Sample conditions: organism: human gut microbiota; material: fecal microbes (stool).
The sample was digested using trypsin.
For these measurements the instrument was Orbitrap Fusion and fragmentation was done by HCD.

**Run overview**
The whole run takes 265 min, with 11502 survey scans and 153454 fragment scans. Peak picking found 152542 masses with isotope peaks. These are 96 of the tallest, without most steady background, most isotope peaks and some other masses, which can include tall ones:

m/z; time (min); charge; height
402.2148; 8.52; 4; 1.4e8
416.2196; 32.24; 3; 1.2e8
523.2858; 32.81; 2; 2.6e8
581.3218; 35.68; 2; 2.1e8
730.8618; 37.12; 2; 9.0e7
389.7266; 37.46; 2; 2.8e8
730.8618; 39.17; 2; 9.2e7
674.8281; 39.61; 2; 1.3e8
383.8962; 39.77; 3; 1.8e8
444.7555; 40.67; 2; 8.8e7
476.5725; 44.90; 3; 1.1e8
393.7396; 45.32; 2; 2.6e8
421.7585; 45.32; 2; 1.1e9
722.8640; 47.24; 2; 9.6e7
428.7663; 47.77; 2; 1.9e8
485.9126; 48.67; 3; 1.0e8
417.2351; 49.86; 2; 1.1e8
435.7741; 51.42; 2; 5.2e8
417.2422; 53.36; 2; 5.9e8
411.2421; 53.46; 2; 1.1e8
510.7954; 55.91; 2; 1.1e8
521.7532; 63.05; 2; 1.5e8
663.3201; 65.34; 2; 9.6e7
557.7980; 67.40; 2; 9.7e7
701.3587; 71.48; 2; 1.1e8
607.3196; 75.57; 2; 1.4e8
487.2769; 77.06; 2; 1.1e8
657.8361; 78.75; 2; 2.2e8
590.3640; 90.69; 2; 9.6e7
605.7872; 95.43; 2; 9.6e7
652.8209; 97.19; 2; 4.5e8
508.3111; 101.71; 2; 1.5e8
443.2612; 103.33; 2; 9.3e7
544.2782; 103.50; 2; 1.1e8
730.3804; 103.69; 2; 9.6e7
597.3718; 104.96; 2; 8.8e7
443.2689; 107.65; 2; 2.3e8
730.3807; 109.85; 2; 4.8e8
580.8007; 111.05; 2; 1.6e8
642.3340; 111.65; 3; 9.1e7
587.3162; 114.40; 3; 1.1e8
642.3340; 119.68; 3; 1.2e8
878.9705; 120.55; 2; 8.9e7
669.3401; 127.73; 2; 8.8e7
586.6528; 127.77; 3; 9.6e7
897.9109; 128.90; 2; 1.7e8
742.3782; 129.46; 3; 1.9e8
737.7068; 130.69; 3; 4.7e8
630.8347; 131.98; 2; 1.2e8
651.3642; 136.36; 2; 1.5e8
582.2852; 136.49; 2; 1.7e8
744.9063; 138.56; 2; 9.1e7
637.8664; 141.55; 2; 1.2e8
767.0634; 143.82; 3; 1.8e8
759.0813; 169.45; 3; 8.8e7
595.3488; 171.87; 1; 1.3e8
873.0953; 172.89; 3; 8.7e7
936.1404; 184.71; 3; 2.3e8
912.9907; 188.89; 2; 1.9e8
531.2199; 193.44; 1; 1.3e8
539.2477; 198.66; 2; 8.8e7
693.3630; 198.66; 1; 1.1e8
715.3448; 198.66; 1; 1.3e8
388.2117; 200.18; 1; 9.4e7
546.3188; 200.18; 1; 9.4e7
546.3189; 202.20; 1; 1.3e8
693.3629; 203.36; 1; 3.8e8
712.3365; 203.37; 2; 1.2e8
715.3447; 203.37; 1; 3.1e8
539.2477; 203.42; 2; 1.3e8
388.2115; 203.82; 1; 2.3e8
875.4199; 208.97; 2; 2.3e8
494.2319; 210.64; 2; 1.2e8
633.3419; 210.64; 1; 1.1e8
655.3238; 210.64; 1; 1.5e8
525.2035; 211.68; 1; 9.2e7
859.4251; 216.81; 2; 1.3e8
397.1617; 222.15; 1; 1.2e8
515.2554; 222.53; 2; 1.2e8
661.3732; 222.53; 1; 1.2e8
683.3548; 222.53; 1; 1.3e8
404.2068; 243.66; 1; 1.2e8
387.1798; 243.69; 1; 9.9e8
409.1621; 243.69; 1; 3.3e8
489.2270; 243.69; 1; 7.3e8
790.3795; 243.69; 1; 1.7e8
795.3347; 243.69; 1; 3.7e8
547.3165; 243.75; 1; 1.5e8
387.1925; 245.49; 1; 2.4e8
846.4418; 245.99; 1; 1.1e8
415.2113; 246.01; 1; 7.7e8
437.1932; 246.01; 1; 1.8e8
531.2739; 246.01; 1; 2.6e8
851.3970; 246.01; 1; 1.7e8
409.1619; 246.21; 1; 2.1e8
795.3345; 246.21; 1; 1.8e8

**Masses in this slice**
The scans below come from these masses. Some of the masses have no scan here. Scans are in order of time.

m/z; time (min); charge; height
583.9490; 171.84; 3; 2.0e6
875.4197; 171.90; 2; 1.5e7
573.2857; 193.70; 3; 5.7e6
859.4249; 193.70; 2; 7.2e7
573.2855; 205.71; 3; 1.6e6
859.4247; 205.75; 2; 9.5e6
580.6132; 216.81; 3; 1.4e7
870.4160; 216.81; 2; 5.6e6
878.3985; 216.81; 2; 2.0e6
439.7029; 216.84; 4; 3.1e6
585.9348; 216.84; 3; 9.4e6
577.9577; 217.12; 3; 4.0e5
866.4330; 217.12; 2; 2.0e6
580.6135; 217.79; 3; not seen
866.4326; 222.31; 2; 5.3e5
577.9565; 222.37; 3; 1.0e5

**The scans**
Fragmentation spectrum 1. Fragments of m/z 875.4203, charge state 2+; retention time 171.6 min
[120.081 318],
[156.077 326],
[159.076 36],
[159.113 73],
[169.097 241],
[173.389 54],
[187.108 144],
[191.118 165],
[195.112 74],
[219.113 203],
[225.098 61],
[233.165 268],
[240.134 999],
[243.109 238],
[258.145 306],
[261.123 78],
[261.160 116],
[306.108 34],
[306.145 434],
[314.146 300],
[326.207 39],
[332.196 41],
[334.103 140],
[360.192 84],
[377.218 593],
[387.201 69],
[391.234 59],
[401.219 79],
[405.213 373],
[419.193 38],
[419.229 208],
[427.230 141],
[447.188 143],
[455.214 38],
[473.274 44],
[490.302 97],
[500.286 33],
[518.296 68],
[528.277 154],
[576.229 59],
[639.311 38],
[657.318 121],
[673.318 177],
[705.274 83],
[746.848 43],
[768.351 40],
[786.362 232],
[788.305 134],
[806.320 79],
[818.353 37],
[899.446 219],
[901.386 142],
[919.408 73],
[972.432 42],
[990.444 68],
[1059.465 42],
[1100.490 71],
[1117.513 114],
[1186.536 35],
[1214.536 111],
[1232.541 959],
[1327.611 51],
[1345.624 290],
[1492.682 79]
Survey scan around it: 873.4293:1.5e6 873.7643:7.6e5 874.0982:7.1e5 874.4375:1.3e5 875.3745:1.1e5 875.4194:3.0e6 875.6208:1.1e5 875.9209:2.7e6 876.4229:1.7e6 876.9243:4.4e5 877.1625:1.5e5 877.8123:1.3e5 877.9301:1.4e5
Annotated peaks: y1 +H 156.077, y2 +S 243.109, y3 +A 314.146, y4 +I 427.230, y5 +T 528.277, y6 +E 657.318, y7 +E 786.362, y8 +I 899.446, y9 +W[Dioxidation] 1117.513, y10 +D 1232.541, y11 +I 1345.624, y11 2+ 673.318, y12 +F 1492.682, y12 2+ 746.848, b2 +VS 187.108, b3 +A 258.145, b4 +F 405.213, b5 +I 518.296, y2-H2O 225.098, y6-H2O 639.311, y7-H2O 768.351, y10-H2O 1214.536, y11-H2O 1327.611, b2-H2O 169.097, b3-H2O 240.134, b4-H2O 387.201, b5-H2O 500.286, a2 159.113, a4 377.218, a5 490.302, int(SA) 159.076, int(AF-CO) 191.118, int(AF) 219.113, int(FI-CO) 233.165, int(FI) 261.160, int(DW[Dioxidation]-CO) 306.108, int(SAF) 306.145, int(AFI) 332.196, int(DW[Dioxidation]) 334.103, int(SAFI) 419.229, int(IDW[Dioxidation]) 447.188, int(DW[Dioxidation]IE) 576.229, imm(F) 120.081
Top hit: VSAFIDW[Dioxidation]IEETIASH
Assignment confidence: 90%

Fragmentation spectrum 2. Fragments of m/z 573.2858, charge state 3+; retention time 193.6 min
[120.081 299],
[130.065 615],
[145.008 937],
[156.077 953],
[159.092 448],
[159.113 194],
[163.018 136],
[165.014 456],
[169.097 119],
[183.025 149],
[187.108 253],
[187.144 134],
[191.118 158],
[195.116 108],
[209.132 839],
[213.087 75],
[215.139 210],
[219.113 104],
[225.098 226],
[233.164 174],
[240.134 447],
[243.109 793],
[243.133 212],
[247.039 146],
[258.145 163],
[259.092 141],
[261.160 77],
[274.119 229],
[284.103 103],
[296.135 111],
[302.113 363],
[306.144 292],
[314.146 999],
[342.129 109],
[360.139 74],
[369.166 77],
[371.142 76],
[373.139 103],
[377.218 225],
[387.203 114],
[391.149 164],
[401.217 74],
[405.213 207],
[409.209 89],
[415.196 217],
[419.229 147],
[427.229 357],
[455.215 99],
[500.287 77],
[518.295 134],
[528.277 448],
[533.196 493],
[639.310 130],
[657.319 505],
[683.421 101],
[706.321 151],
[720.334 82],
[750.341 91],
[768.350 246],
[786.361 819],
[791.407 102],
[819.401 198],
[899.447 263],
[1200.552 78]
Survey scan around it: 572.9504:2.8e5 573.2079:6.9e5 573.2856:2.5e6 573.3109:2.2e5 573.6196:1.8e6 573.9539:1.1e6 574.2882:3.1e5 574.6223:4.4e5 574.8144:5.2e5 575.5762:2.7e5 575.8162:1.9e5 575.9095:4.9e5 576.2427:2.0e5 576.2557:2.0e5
Against scan 1, this peptide measures about 31.99 Da lighter. Recurring here: that scan's y1, y2, y3, y4, y5, y6, y7 and y8. Moved by the same mass: that scan's y10 to 1200.552.
Annotated peaks: y1 +H 156.077, y2 +S 243.109, y3 +A 314.146, y4 +I 427.229, y5 +T 528.277, y6 +E 657.319, y7 +E 786.361, y8 +I 899.447, y10 +DW 1200.552, b2 +VS 187.108, b3 +A 258.145, b4 +F 405.213, b5 +I 518.295, b7 +DW 819.401, y2-H2O 225.098, y3-H2O 296.135, y6-H2O 639.310, y7-H2O 768.350, b2-H2O 169.097, b3-H2O 240.134, b4-H2O 387.203, b5-H2O 500.287, a2 159.113, a4 377.218, a7 791.407, int(TI-CO) 187.144, int(AF-CO) 191.118, int(TI) 215.139, int(AF) 219.113, int(FI-CO) 233.164, int(IE) 243.133, int(EE) 259.092, int(FI) 261.160, int(DW-CO) 274.119, int(DW) 302.113, int(SAF) 306.144, int(EET-H2O) 342.129, int(EET) 360.139, int(IDW) 415.196, int(SAFI) 419.229, imm(F) 120.081, imm(W) 159.092
Top hit: VSAFIDWIEETIASH
Assignment confidence: 99%

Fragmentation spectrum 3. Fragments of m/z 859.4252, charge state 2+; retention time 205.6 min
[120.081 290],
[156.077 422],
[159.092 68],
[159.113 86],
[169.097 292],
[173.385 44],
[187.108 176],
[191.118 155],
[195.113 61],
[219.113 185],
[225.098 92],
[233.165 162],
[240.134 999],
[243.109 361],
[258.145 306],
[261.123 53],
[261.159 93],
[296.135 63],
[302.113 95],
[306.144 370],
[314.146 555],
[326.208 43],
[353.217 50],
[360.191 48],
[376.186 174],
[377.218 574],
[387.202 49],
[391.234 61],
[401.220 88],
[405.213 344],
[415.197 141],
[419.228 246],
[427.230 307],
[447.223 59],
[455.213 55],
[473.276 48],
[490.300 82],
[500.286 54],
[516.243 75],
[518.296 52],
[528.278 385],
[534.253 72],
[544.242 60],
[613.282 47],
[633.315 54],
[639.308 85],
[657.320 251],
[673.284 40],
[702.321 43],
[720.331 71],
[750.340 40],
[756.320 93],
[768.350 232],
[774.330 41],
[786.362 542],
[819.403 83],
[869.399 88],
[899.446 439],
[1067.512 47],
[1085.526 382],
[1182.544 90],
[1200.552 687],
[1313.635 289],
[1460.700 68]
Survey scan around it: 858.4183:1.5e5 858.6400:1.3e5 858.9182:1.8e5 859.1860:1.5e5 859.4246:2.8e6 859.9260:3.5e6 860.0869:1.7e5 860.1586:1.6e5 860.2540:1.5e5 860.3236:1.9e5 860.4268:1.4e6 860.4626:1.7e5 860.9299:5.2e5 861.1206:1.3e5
Same neutral mass as scan 2, in a different charge state, but 12 min later. The peaks in common include that scan's y2, y3, y4, y5, y6, y7, y8 and y10.
Annotated peaks: y1 +H 156.077, y2 +S 243.109, y3 +A 314.146, y4 +I 427.230, y5 +T 528.278, y6 +E 657.320, y7 +E 786.362, y8 +I 899.446, y9 +W 1085.526, y10 +D 1200.552, y11 +I 1313.635, y12 +F 1460.700, b2 +VS 187.108, b3 +A 258.145, b4 +F 405.213, b5 +I 518.296, b7 +DW 819.403, y2-H2O 225.098, y3-H2O 296.135, y6-H2O 639.308, y7-H2O 768.350, y9-H2O 1067.512, y10-H2O 1182.544, b2-H2O 169.097, b3-H2O 240.134, b4-H2O 387.202, b5-H2O 500.286, a2 159.113, a4 377.218, a5 490.300, int(AF-CO) 191.118, int(AF) 219.113, int(FI-CO) 233.165, int(FI) 261.159, int(DW) 302.113, int(SAF) 306.144, int(FID) 376.186, int(IDW) 415.197, int(SAFI) 419.228, int(AFID) 447.223, int(DWIE) 544.242, imm(F) 120.081, imm(W) 159.092
Top hit: VSAFIDWIEETIASH
Assignment confidence: 99%

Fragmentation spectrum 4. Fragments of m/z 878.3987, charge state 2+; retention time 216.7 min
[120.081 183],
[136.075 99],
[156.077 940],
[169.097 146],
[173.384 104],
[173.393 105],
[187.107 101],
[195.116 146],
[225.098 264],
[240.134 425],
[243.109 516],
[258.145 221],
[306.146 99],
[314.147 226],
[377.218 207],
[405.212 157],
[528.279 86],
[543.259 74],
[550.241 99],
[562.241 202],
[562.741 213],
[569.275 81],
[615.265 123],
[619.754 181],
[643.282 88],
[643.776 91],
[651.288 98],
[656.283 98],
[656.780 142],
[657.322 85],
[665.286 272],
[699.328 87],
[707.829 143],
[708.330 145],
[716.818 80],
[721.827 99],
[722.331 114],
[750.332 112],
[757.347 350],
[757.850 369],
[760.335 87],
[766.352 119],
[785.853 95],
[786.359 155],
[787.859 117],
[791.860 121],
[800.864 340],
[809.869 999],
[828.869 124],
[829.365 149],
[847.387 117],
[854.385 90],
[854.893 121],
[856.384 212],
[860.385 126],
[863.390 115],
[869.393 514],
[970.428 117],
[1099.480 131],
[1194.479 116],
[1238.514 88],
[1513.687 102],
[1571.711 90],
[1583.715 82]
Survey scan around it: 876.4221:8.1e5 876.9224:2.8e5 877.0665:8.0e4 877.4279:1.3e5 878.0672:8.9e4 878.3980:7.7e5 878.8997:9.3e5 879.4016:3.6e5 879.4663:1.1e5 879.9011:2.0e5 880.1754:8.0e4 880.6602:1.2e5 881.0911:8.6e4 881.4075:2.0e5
Against scan 3, the neutral mass is about 37.95 Da heavier. Recurring here: that scan's b3, b4, y1, y2, y3, y5, y6 and y7. Shifted by that mass: that scan's y10 to 1238.514.
Annotated peaks: y1 +H 156.077, y2 +S 243.109, y3 +A 314.147, y5 +TI 528.279, y6 +E 657.322, y7 +E 786.359, y9 2+ +WI 543.259, y10 +D[Cation:Ca] 1238.514, y10 2+ 619.754, y14 2+ 828.869, b2 +VS 187.107, b3 +A 258.145, b4 +F 405.212, b8 970.428, b9 +E 1099.480, b13 1513.687, y2-H2O 225.098, b2-H2O 169.097, b3-H2O 240.134, a4 377.218, precursor-H2O 2+ 869.393, int(SAF) 306.146, imm(F) 120.081, y14 2+ M+1 829.365
Top hit: VSAFIDWIEETIASH plus a calcium ion in place of two protons (+37.947 Da), site not determined
Assignment confidence: 90%

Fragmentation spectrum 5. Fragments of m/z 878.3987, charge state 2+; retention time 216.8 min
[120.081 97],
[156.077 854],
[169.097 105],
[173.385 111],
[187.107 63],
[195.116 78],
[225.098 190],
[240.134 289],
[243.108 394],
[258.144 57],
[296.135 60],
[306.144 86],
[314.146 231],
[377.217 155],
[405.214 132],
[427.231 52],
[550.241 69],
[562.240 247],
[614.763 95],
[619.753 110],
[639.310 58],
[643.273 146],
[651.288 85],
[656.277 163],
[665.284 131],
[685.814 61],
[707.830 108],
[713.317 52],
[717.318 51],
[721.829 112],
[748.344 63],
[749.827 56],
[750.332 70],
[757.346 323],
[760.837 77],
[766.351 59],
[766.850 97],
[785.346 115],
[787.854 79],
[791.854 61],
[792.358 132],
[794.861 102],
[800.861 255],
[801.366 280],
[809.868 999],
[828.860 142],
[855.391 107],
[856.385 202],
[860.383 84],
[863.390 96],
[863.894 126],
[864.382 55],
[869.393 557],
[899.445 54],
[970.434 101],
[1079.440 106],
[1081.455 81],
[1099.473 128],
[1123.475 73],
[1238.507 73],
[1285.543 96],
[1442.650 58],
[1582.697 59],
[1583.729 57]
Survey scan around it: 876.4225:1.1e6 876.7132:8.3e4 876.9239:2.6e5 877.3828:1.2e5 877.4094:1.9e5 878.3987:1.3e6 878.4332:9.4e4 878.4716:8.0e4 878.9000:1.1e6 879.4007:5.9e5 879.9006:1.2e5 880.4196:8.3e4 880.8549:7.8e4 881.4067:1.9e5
Same neutral mass and time as scan 4, whose b4, b8, b9, y2, y3, y10, y10 2+ and y14 2+ recur. So it is probably the same peptide, although on its own this scan gives no match.
Annotated peaks: nothing assigned
Top hit: no peptide assigned

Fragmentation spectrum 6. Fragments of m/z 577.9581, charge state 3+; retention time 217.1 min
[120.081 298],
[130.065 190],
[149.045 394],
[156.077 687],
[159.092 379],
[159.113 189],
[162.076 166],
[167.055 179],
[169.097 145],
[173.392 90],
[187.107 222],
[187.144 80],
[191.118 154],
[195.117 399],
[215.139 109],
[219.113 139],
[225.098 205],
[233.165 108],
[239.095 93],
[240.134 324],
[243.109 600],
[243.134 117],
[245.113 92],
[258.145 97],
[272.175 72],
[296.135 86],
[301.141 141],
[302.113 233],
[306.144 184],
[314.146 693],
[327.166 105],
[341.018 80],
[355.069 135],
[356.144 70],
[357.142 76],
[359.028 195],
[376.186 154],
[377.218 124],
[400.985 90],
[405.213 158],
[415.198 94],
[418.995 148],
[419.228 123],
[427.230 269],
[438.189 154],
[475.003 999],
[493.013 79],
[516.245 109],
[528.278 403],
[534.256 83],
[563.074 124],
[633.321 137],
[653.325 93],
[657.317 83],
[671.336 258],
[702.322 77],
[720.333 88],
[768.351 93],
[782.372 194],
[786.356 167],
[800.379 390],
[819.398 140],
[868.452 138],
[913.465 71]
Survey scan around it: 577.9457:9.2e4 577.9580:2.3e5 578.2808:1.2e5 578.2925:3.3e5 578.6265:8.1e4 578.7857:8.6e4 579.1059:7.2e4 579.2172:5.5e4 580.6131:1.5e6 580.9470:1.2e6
Relative to scan 3, the neutral mass is about 14.02 Da heavier. Shared peaks include that scan's b3, b4, b7, y1, y2, y3, y4 and y5. Moved by the same mass: that scan's y6 to 671.336, y7 to 800.379, y8 to 913.465.
Annotated peaks: y1 +H 156.077, y2 +S 243.109, y3 +A 314.146, y4 +I 427.230, y5 +T 528.278, y6 +E[Methyl] 671.336, y7 +E 800.379, y8 +I 913.465, b2 +VS 187.107, b3 +A 258.145, b4 +F 405.213, b6 +ID 633.321, b7 +W 819.398, y2-H2O 225.098, y3-H2O 296.135, y6-H2O 653.325, y6-H2O 2+ 327.166, y7-H2O 782.372, b2-H2O 169.097, b3-H2O 240.134, a2 159.113, a4 377.218, int(TI-CO) 187.144, int(AF-CO) 191.118, int(TI) 215.139, int(AF) 219.113, int(IE) 243.134, int(E[Methyl]T) 245.113, int(DW) 302.113, int(SAF) 306.144, int(FID) 376.186, int(IDW) 415.198, int(SAFI) 419.228, imm(F) 120.081, imm(W) 159.092
Top hit: VSAFIDWIEE[Methyl]TIASH
Assignment confidence: 70%
Alternatives: VSAFIDWIE[Methyl]ETIASH (20%)

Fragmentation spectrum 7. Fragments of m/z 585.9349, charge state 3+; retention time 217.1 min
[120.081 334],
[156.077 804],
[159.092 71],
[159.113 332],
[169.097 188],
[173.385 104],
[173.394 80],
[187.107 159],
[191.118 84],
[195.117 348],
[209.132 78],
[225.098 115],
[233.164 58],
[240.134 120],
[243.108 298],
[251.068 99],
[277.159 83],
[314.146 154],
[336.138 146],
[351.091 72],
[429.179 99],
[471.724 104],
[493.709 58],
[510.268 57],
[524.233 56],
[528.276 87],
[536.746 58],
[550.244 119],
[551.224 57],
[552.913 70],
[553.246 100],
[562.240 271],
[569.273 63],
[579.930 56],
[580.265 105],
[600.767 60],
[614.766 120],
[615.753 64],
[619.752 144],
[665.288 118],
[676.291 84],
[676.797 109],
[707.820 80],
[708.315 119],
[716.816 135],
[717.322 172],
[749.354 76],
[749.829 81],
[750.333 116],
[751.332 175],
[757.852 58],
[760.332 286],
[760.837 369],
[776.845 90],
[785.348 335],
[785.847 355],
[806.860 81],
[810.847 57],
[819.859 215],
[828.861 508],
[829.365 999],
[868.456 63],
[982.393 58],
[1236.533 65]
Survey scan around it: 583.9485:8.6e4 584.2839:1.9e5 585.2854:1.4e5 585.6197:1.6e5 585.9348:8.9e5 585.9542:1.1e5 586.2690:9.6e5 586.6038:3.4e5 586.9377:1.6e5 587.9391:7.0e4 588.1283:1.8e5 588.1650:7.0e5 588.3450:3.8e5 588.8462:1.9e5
The same neutral mass as scan 4, in a different charge state and at about the same time. A modification may sit on another residue here, which would move the fragments between the two sites. Shared peaks include that scan's b2, y1, y2, y3, y5, y10 2+ and y14 2+.
Annotated peaks: y1 +H 156.077, y2 +S 243.108, y3 +A 314.146, y5 +TI 528.276, y9 2+ 562.240, y10 2+ +D 619.752, y11 2+ +I 676.291, y12 2+ +F 749.829, y13 2+ +A 785.348, y14 2+ +S 828.861, y14 3+ 552.913, b2 +VS 187.107, y2-H2O 225.098, y5-H2O 510.268, y14-H2O 2+ 819.859, b2-H2O 169.097, b3-H2O 240.134, a2 159.113, precursor-H2O 3+ 579.930, imm(F) 120.081, imm(W) 159.092, y14 3+ M+1 553.246, precursor-H2O 3+ M+1 580.265, y11 2+ M+1 676.797, y12 2+ M+1 750.333, y13 2+ M+1 785.847, y14 2+ M+1 829.365
Top hit: VSAFIDWIEETIASH with a calcium ion in place of two protons (+37.947 Da) (unlocalised)
Assignment confidence: 90%

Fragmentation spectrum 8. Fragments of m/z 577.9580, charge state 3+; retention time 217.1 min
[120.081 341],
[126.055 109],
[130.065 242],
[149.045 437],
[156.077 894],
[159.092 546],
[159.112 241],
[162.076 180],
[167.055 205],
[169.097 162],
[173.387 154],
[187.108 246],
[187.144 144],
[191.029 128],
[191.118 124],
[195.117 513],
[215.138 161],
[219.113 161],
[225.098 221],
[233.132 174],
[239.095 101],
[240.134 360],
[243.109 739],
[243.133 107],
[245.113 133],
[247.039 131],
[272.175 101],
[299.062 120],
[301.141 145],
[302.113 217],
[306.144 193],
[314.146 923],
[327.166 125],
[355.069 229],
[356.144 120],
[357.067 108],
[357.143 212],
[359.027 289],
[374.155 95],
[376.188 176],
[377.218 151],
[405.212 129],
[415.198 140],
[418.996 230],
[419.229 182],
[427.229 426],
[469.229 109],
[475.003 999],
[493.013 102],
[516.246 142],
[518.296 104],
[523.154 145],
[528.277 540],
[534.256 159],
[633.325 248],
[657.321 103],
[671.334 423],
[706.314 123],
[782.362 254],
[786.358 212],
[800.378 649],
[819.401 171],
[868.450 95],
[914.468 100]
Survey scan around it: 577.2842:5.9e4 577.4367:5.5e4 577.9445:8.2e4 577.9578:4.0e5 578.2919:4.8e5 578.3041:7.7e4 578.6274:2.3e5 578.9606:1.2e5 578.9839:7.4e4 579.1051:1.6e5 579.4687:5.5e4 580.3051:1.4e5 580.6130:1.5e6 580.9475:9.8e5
Compared with scan 3, this peptide measures about 14.02 Da heavier. The peaks in common include that scan's b4, b5, b7, y1, y2, y3, y4 and y5. Shifted by that mass: that scan's y6 to 671.334, y7 to 800.378.
Annotated peaks: y1 +H 156.077, y2 +S 243.109, y3 +A 314.146, y4 +I 427.229, y5 +T 528.277, y6 +E[Methyl] 671.334, y7 +E 800.378, b2 +VS 187.108, b4 +AF 405.212, b5 +I 518.296, b6 +D 633.325, b7 +W 819.401, y2-H2O 225.098, y6-H2O 2+ 327.166, y7-H2O 782.362, b2-H2O 169.097, b3-H2O 240.134, a2 159.112, a4 377.218, int(TI-CO) 187.144, int(AF-CO) 191.118, int(TI) 215.138, int(AF) 219.113, int(IE) 243.133, int(E[Methyl]T) 245.113, int(DW) 302.113, int(SAF) 306.144, int(EE[Methyl]T-H2O) 356.144, int(EE[Methyl]T) 374.155, int(FID) 376.188, int(IDW) 415.198, int(SAFI) 419.229, imm(F) 120.081, imm(W) 159.092
Top hit: VSAFIDWIEE[Methyl]TIASH
Assignment confidence: 65%
Alternatives: VSAFIDWIE[Methyl]ETIASH (20%)

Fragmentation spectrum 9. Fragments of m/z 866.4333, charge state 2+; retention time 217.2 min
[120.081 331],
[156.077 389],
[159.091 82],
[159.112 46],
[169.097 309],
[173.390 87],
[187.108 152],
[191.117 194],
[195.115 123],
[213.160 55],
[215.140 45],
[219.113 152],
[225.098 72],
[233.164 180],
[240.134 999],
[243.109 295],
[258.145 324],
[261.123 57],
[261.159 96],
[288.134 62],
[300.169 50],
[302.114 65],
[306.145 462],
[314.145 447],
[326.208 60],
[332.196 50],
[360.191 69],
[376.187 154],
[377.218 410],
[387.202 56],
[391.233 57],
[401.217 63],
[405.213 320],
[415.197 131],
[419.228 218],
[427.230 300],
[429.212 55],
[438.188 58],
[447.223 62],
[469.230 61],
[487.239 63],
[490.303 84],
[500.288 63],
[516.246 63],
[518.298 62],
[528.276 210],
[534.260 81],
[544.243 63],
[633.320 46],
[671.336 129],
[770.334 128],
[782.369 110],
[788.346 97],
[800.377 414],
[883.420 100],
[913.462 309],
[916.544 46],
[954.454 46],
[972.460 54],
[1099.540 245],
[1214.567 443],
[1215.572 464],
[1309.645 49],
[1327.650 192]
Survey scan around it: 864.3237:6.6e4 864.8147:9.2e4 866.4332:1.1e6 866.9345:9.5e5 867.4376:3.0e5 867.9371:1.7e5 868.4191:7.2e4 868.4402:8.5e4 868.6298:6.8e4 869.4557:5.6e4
Relative to scan 3, this peptide measures about 14.02 Da heavier. Shared peaks include scan 3's b3, b4, b5, y1, y2, y3, y4 and y5. Moved by the same mass: scan 3's y6 to 671.336, y7 to 800.377, y8 to 913.462, y9 to 1099.540, y10 to 1214.567.
Annotated peaks: y1 +H 156.077, y2 +S 243.109, y3 +A 314.145, y4 +I 427.230, y5 +T 528.276, y6 +E[Methyl] 671.336, y7 +E 800.377, y8 +I 913.462, y9 +W 1099.540, y10 +D 1214.567, y11 +I 1327.650, b2 +VS 187.108, b3 +A 258.145, b4 +F 405.213, b5 +I 518.298, b6 +D 633.320, y2-H2O 225.098, y7-H2O 782.369, y11-H2O 1309.645, b2-H2O 169.097, b3-H2O 240.134, b4-H2O 387.202, b5-H2O 500.288, a2 159.112, a4 377.218, a5 490.303, int(AF-CO) 191.117, int(TI) 215.140, int(AF) 219.113, int(FI-CO) 233.164, int(FI) 261.159, int(SAF-H2O) 288.134, int(WI) 300.169, int(DW) 302.114, int(SAF) 306.145, int(AFI) 332.196, int(FID) 376.187, int(IDW) 415.197, int(SAFI) 419.228, int(WIE) 429.212, int(AFID) 447.223, int(IEE[Methyl]T) 487.239, int(DWIE) 544.243, imm(F) 120.081, imm(W) 159.091, y10 M+1 1215.572
Top hit: VSAFIDWIEE[Methyl]TIASH
Assignment confidence: 90%

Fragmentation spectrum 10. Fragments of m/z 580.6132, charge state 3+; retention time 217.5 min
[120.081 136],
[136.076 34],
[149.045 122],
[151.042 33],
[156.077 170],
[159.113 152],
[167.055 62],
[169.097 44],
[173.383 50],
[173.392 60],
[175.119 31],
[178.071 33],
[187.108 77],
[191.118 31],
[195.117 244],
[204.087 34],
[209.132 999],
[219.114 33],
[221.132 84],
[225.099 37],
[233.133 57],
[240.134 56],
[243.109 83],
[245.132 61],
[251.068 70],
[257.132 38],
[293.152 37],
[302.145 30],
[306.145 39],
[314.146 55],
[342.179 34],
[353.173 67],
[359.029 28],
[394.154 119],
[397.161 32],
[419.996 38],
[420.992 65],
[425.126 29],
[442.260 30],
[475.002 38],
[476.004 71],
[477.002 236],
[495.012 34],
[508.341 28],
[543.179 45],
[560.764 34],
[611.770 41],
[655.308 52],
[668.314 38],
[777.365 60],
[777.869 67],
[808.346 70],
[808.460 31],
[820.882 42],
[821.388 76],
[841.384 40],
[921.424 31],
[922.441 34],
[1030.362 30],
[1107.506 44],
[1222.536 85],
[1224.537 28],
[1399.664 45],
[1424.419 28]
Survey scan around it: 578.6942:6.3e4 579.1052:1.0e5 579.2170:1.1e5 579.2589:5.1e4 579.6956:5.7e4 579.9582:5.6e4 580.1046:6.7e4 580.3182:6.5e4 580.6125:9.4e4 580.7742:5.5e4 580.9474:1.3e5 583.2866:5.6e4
Against scan 3, the neutral mass is about 21.98 Da heavier. Recurring here: scan 3's b2, y1, y2 and y3. Shifted by that mass: scan 3's y7 to 808.346, y8 to 921.424, y9 to 1107.506, y10 to 1222.536.
Annotated peaks: y1 +H 156.077, y2 +S 243.109, y3 +A 314.146, y7 808.346, y8 +I 921.424, y9 +W 1107.506, y10 +D 1222.536, y10 2+ 611.770, y11 2+ +I 668.314, y13 2+ +AF 777.365, y14 2+ +S 820.882, b2 +VS 187.108, y2-H2O 225.099, b2-H2O 169.097, b3-H2O 240.134, a2 159.113, int(SAF) 306.145, imm(F) 120.081, y13 2+ M+1 777.869, y14 2+ M+1 821.388
Top hit: VSAFIDWIEETIASH plus a sodium ion in place of a proton (+21.982 Da), site not determined
Assignment confidence: 90%

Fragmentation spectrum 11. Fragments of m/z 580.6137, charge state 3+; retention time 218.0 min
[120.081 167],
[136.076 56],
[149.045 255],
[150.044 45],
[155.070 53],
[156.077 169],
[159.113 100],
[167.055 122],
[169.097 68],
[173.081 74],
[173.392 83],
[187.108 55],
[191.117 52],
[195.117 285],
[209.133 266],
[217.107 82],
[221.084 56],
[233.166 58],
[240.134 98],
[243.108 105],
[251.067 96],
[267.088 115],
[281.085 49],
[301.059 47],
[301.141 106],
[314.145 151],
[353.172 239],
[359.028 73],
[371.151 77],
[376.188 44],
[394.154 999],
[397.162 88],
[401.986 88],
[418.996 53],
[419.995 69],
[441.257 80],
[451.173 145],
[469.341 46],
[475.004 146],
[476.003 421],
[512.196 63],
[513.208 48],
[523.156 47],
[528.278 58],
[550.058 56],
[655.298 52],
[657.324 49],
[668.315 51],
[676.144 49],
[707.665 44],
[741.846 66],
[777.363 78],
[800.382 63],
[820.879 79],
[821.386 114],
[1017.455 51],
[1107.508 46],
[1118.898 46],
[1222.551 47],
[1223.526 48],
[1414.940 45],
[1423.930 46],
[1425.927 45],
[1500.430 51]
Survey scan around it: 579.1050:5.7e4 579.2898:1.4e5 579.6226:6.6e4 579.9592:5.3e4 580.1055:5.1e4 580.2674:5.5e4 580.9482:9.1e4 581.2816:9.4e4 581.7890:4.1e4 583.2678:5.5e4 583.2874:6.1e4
Same precursor as scan 10. A modification may sit on another residue here, which would move the fragments between the two sites. The peaks in common include scan 10's b2, y1, y2, y3, y10, y11 2+, y13 2+ and y14 2+.
Annotated peaks: y1 +H 156.077, y2 +S 243.108, y3 +A 314.145, y5 +TI 528.278, y6 +E 657.324, y10 1222.551, y11 2+ +I 668.315, y12 2+ +F 741.846, y13 2+ +A 777.363, y14 2+ +S 820.879, b2 +VS 187.108, b6 655.298, b2-H2O 169.097, b3-H2O 240.134, a2 159.113, imm(F) 120.081, y14 2+ M+1 821.386
Top hit: VSAFIDWIEETIASH with a sodium ion in place of a proton (+21.982 Da); the site is not settled
Assignment confidence: 90%

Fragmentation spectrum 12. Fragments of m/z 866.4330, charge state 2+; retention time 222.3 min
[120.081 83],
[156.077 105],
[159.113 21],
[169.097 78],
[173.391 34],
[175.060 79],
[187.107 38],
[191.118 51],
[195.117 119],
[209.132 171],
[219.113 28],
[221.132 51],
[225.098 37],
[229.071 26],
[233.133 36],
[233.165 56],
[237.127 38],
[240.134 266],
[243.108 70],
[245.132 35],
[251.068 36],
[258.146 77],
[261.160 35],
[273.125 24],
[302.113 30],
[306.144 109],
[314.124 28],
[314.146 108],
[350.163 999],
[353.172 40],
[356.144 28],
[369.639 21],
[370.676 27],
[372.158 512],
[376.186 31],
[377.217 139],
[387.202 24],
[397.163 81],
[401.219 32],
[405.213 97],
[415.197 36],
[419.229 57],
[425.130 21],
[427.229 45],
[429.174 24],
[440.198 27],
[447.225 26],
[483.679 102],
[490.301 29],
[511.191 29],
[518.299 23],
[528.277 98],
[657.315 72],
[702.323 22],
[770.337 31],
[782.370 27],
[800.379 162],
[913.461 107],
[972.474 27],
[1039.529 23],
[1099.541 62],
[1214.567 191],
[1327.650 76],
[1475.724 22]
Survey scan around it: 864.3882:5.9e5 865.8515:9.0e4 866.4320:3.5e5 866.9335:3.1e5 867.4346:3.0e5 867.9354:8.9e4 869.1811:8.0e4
Same precursor as scan 9, but 5 min later. A modification may sit on another residue here, which would move the fragments between the two sites. The peaks in common include scan 9's y3, y4, y5, y7, y8, y9, y10 and y11.
Annotated peaks: y1 +H 156.077, y2 +S 243.108, y3 +A 314.146, y4 +I 427.229, y5 +T 528.277, y6 +E 657.315, y7 +E[Methyl] 800.379, y8 +I 913.461, y9 +W 1099.541, y10 +D 1214.567, y11 +I 1327.650, b2 +VS 187.107, b3 +A 258.146, b4 +F 405.213, b5 +I 518.299, y2-H2O 225.098, y7-H2O 782.370, b2-H2O 169.097, b3-H2O 240.134, b4-H2O 387.202, a2 159.113, a4 377.217, a5 490.301, int(SAF) 306.144, int(FID) 376.186, int(IDW) 415.197, int(SAFI) 419.229, int(AFID) 447.225, imm(F) 120.081
Top hit: VSAFIDWIE[Methyl]ETIASH
Assignment confidence: 85%

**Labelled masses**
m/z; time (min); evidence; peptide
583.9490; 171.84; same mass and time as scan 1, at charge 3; VSAFIDW[Dioxidation]IEETIASH
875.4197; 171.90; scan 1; VSAFIDW[Dioxidation]IEETIASH
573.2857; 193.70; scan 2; VSAFIDWIEETIASH
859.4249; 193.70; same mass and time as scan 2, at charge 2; VSAFIDWIEETIASH
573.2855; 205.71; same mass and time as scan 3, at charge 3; VSAFIDWIEETIASH
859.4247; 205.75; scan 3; VSAFIDWIEETIASH
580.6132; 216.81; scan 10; VSAFIDWIEETIASH, carrying a sodium ion in place of a proton (+21.982 Da) at an undetermined site
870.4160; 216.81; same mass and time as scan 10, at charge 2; VSAFIDWIEETIASH plus a sodium ion in place of a proton (+21.982 Da), site not determined
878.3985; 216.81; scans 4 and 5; VSAFIDWIEETIASH with a calcium ion in place of two protons (+37.947 Da) (unlocalised)
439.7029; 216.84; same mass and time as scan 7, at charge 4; VSAFIDWIEETIASH and a calcium ion in place of two protons (+37.947 Da), position not fixed by the fragments
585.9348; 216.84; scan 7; VSAFIDWIEETIASH + a calcium ion in place of two protons (+37.947 Da) (site open)
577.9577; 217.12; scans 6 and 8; VSAFIDWIEE[Methyl]TIASH (site uncertain)
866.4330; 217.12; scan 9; VSAFIDWIEE[Methyl]TIASH
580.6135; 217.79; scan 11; VSAFIDWIEETIASH with a sodium ion in place of a proton (+21.982 Da); the site is not settled
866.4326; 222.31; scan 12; VSAFIDWIE[Methyl]ETIASH
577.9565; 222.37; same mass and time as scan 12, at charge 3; VSAFIDWIE[Methyl]ETIASH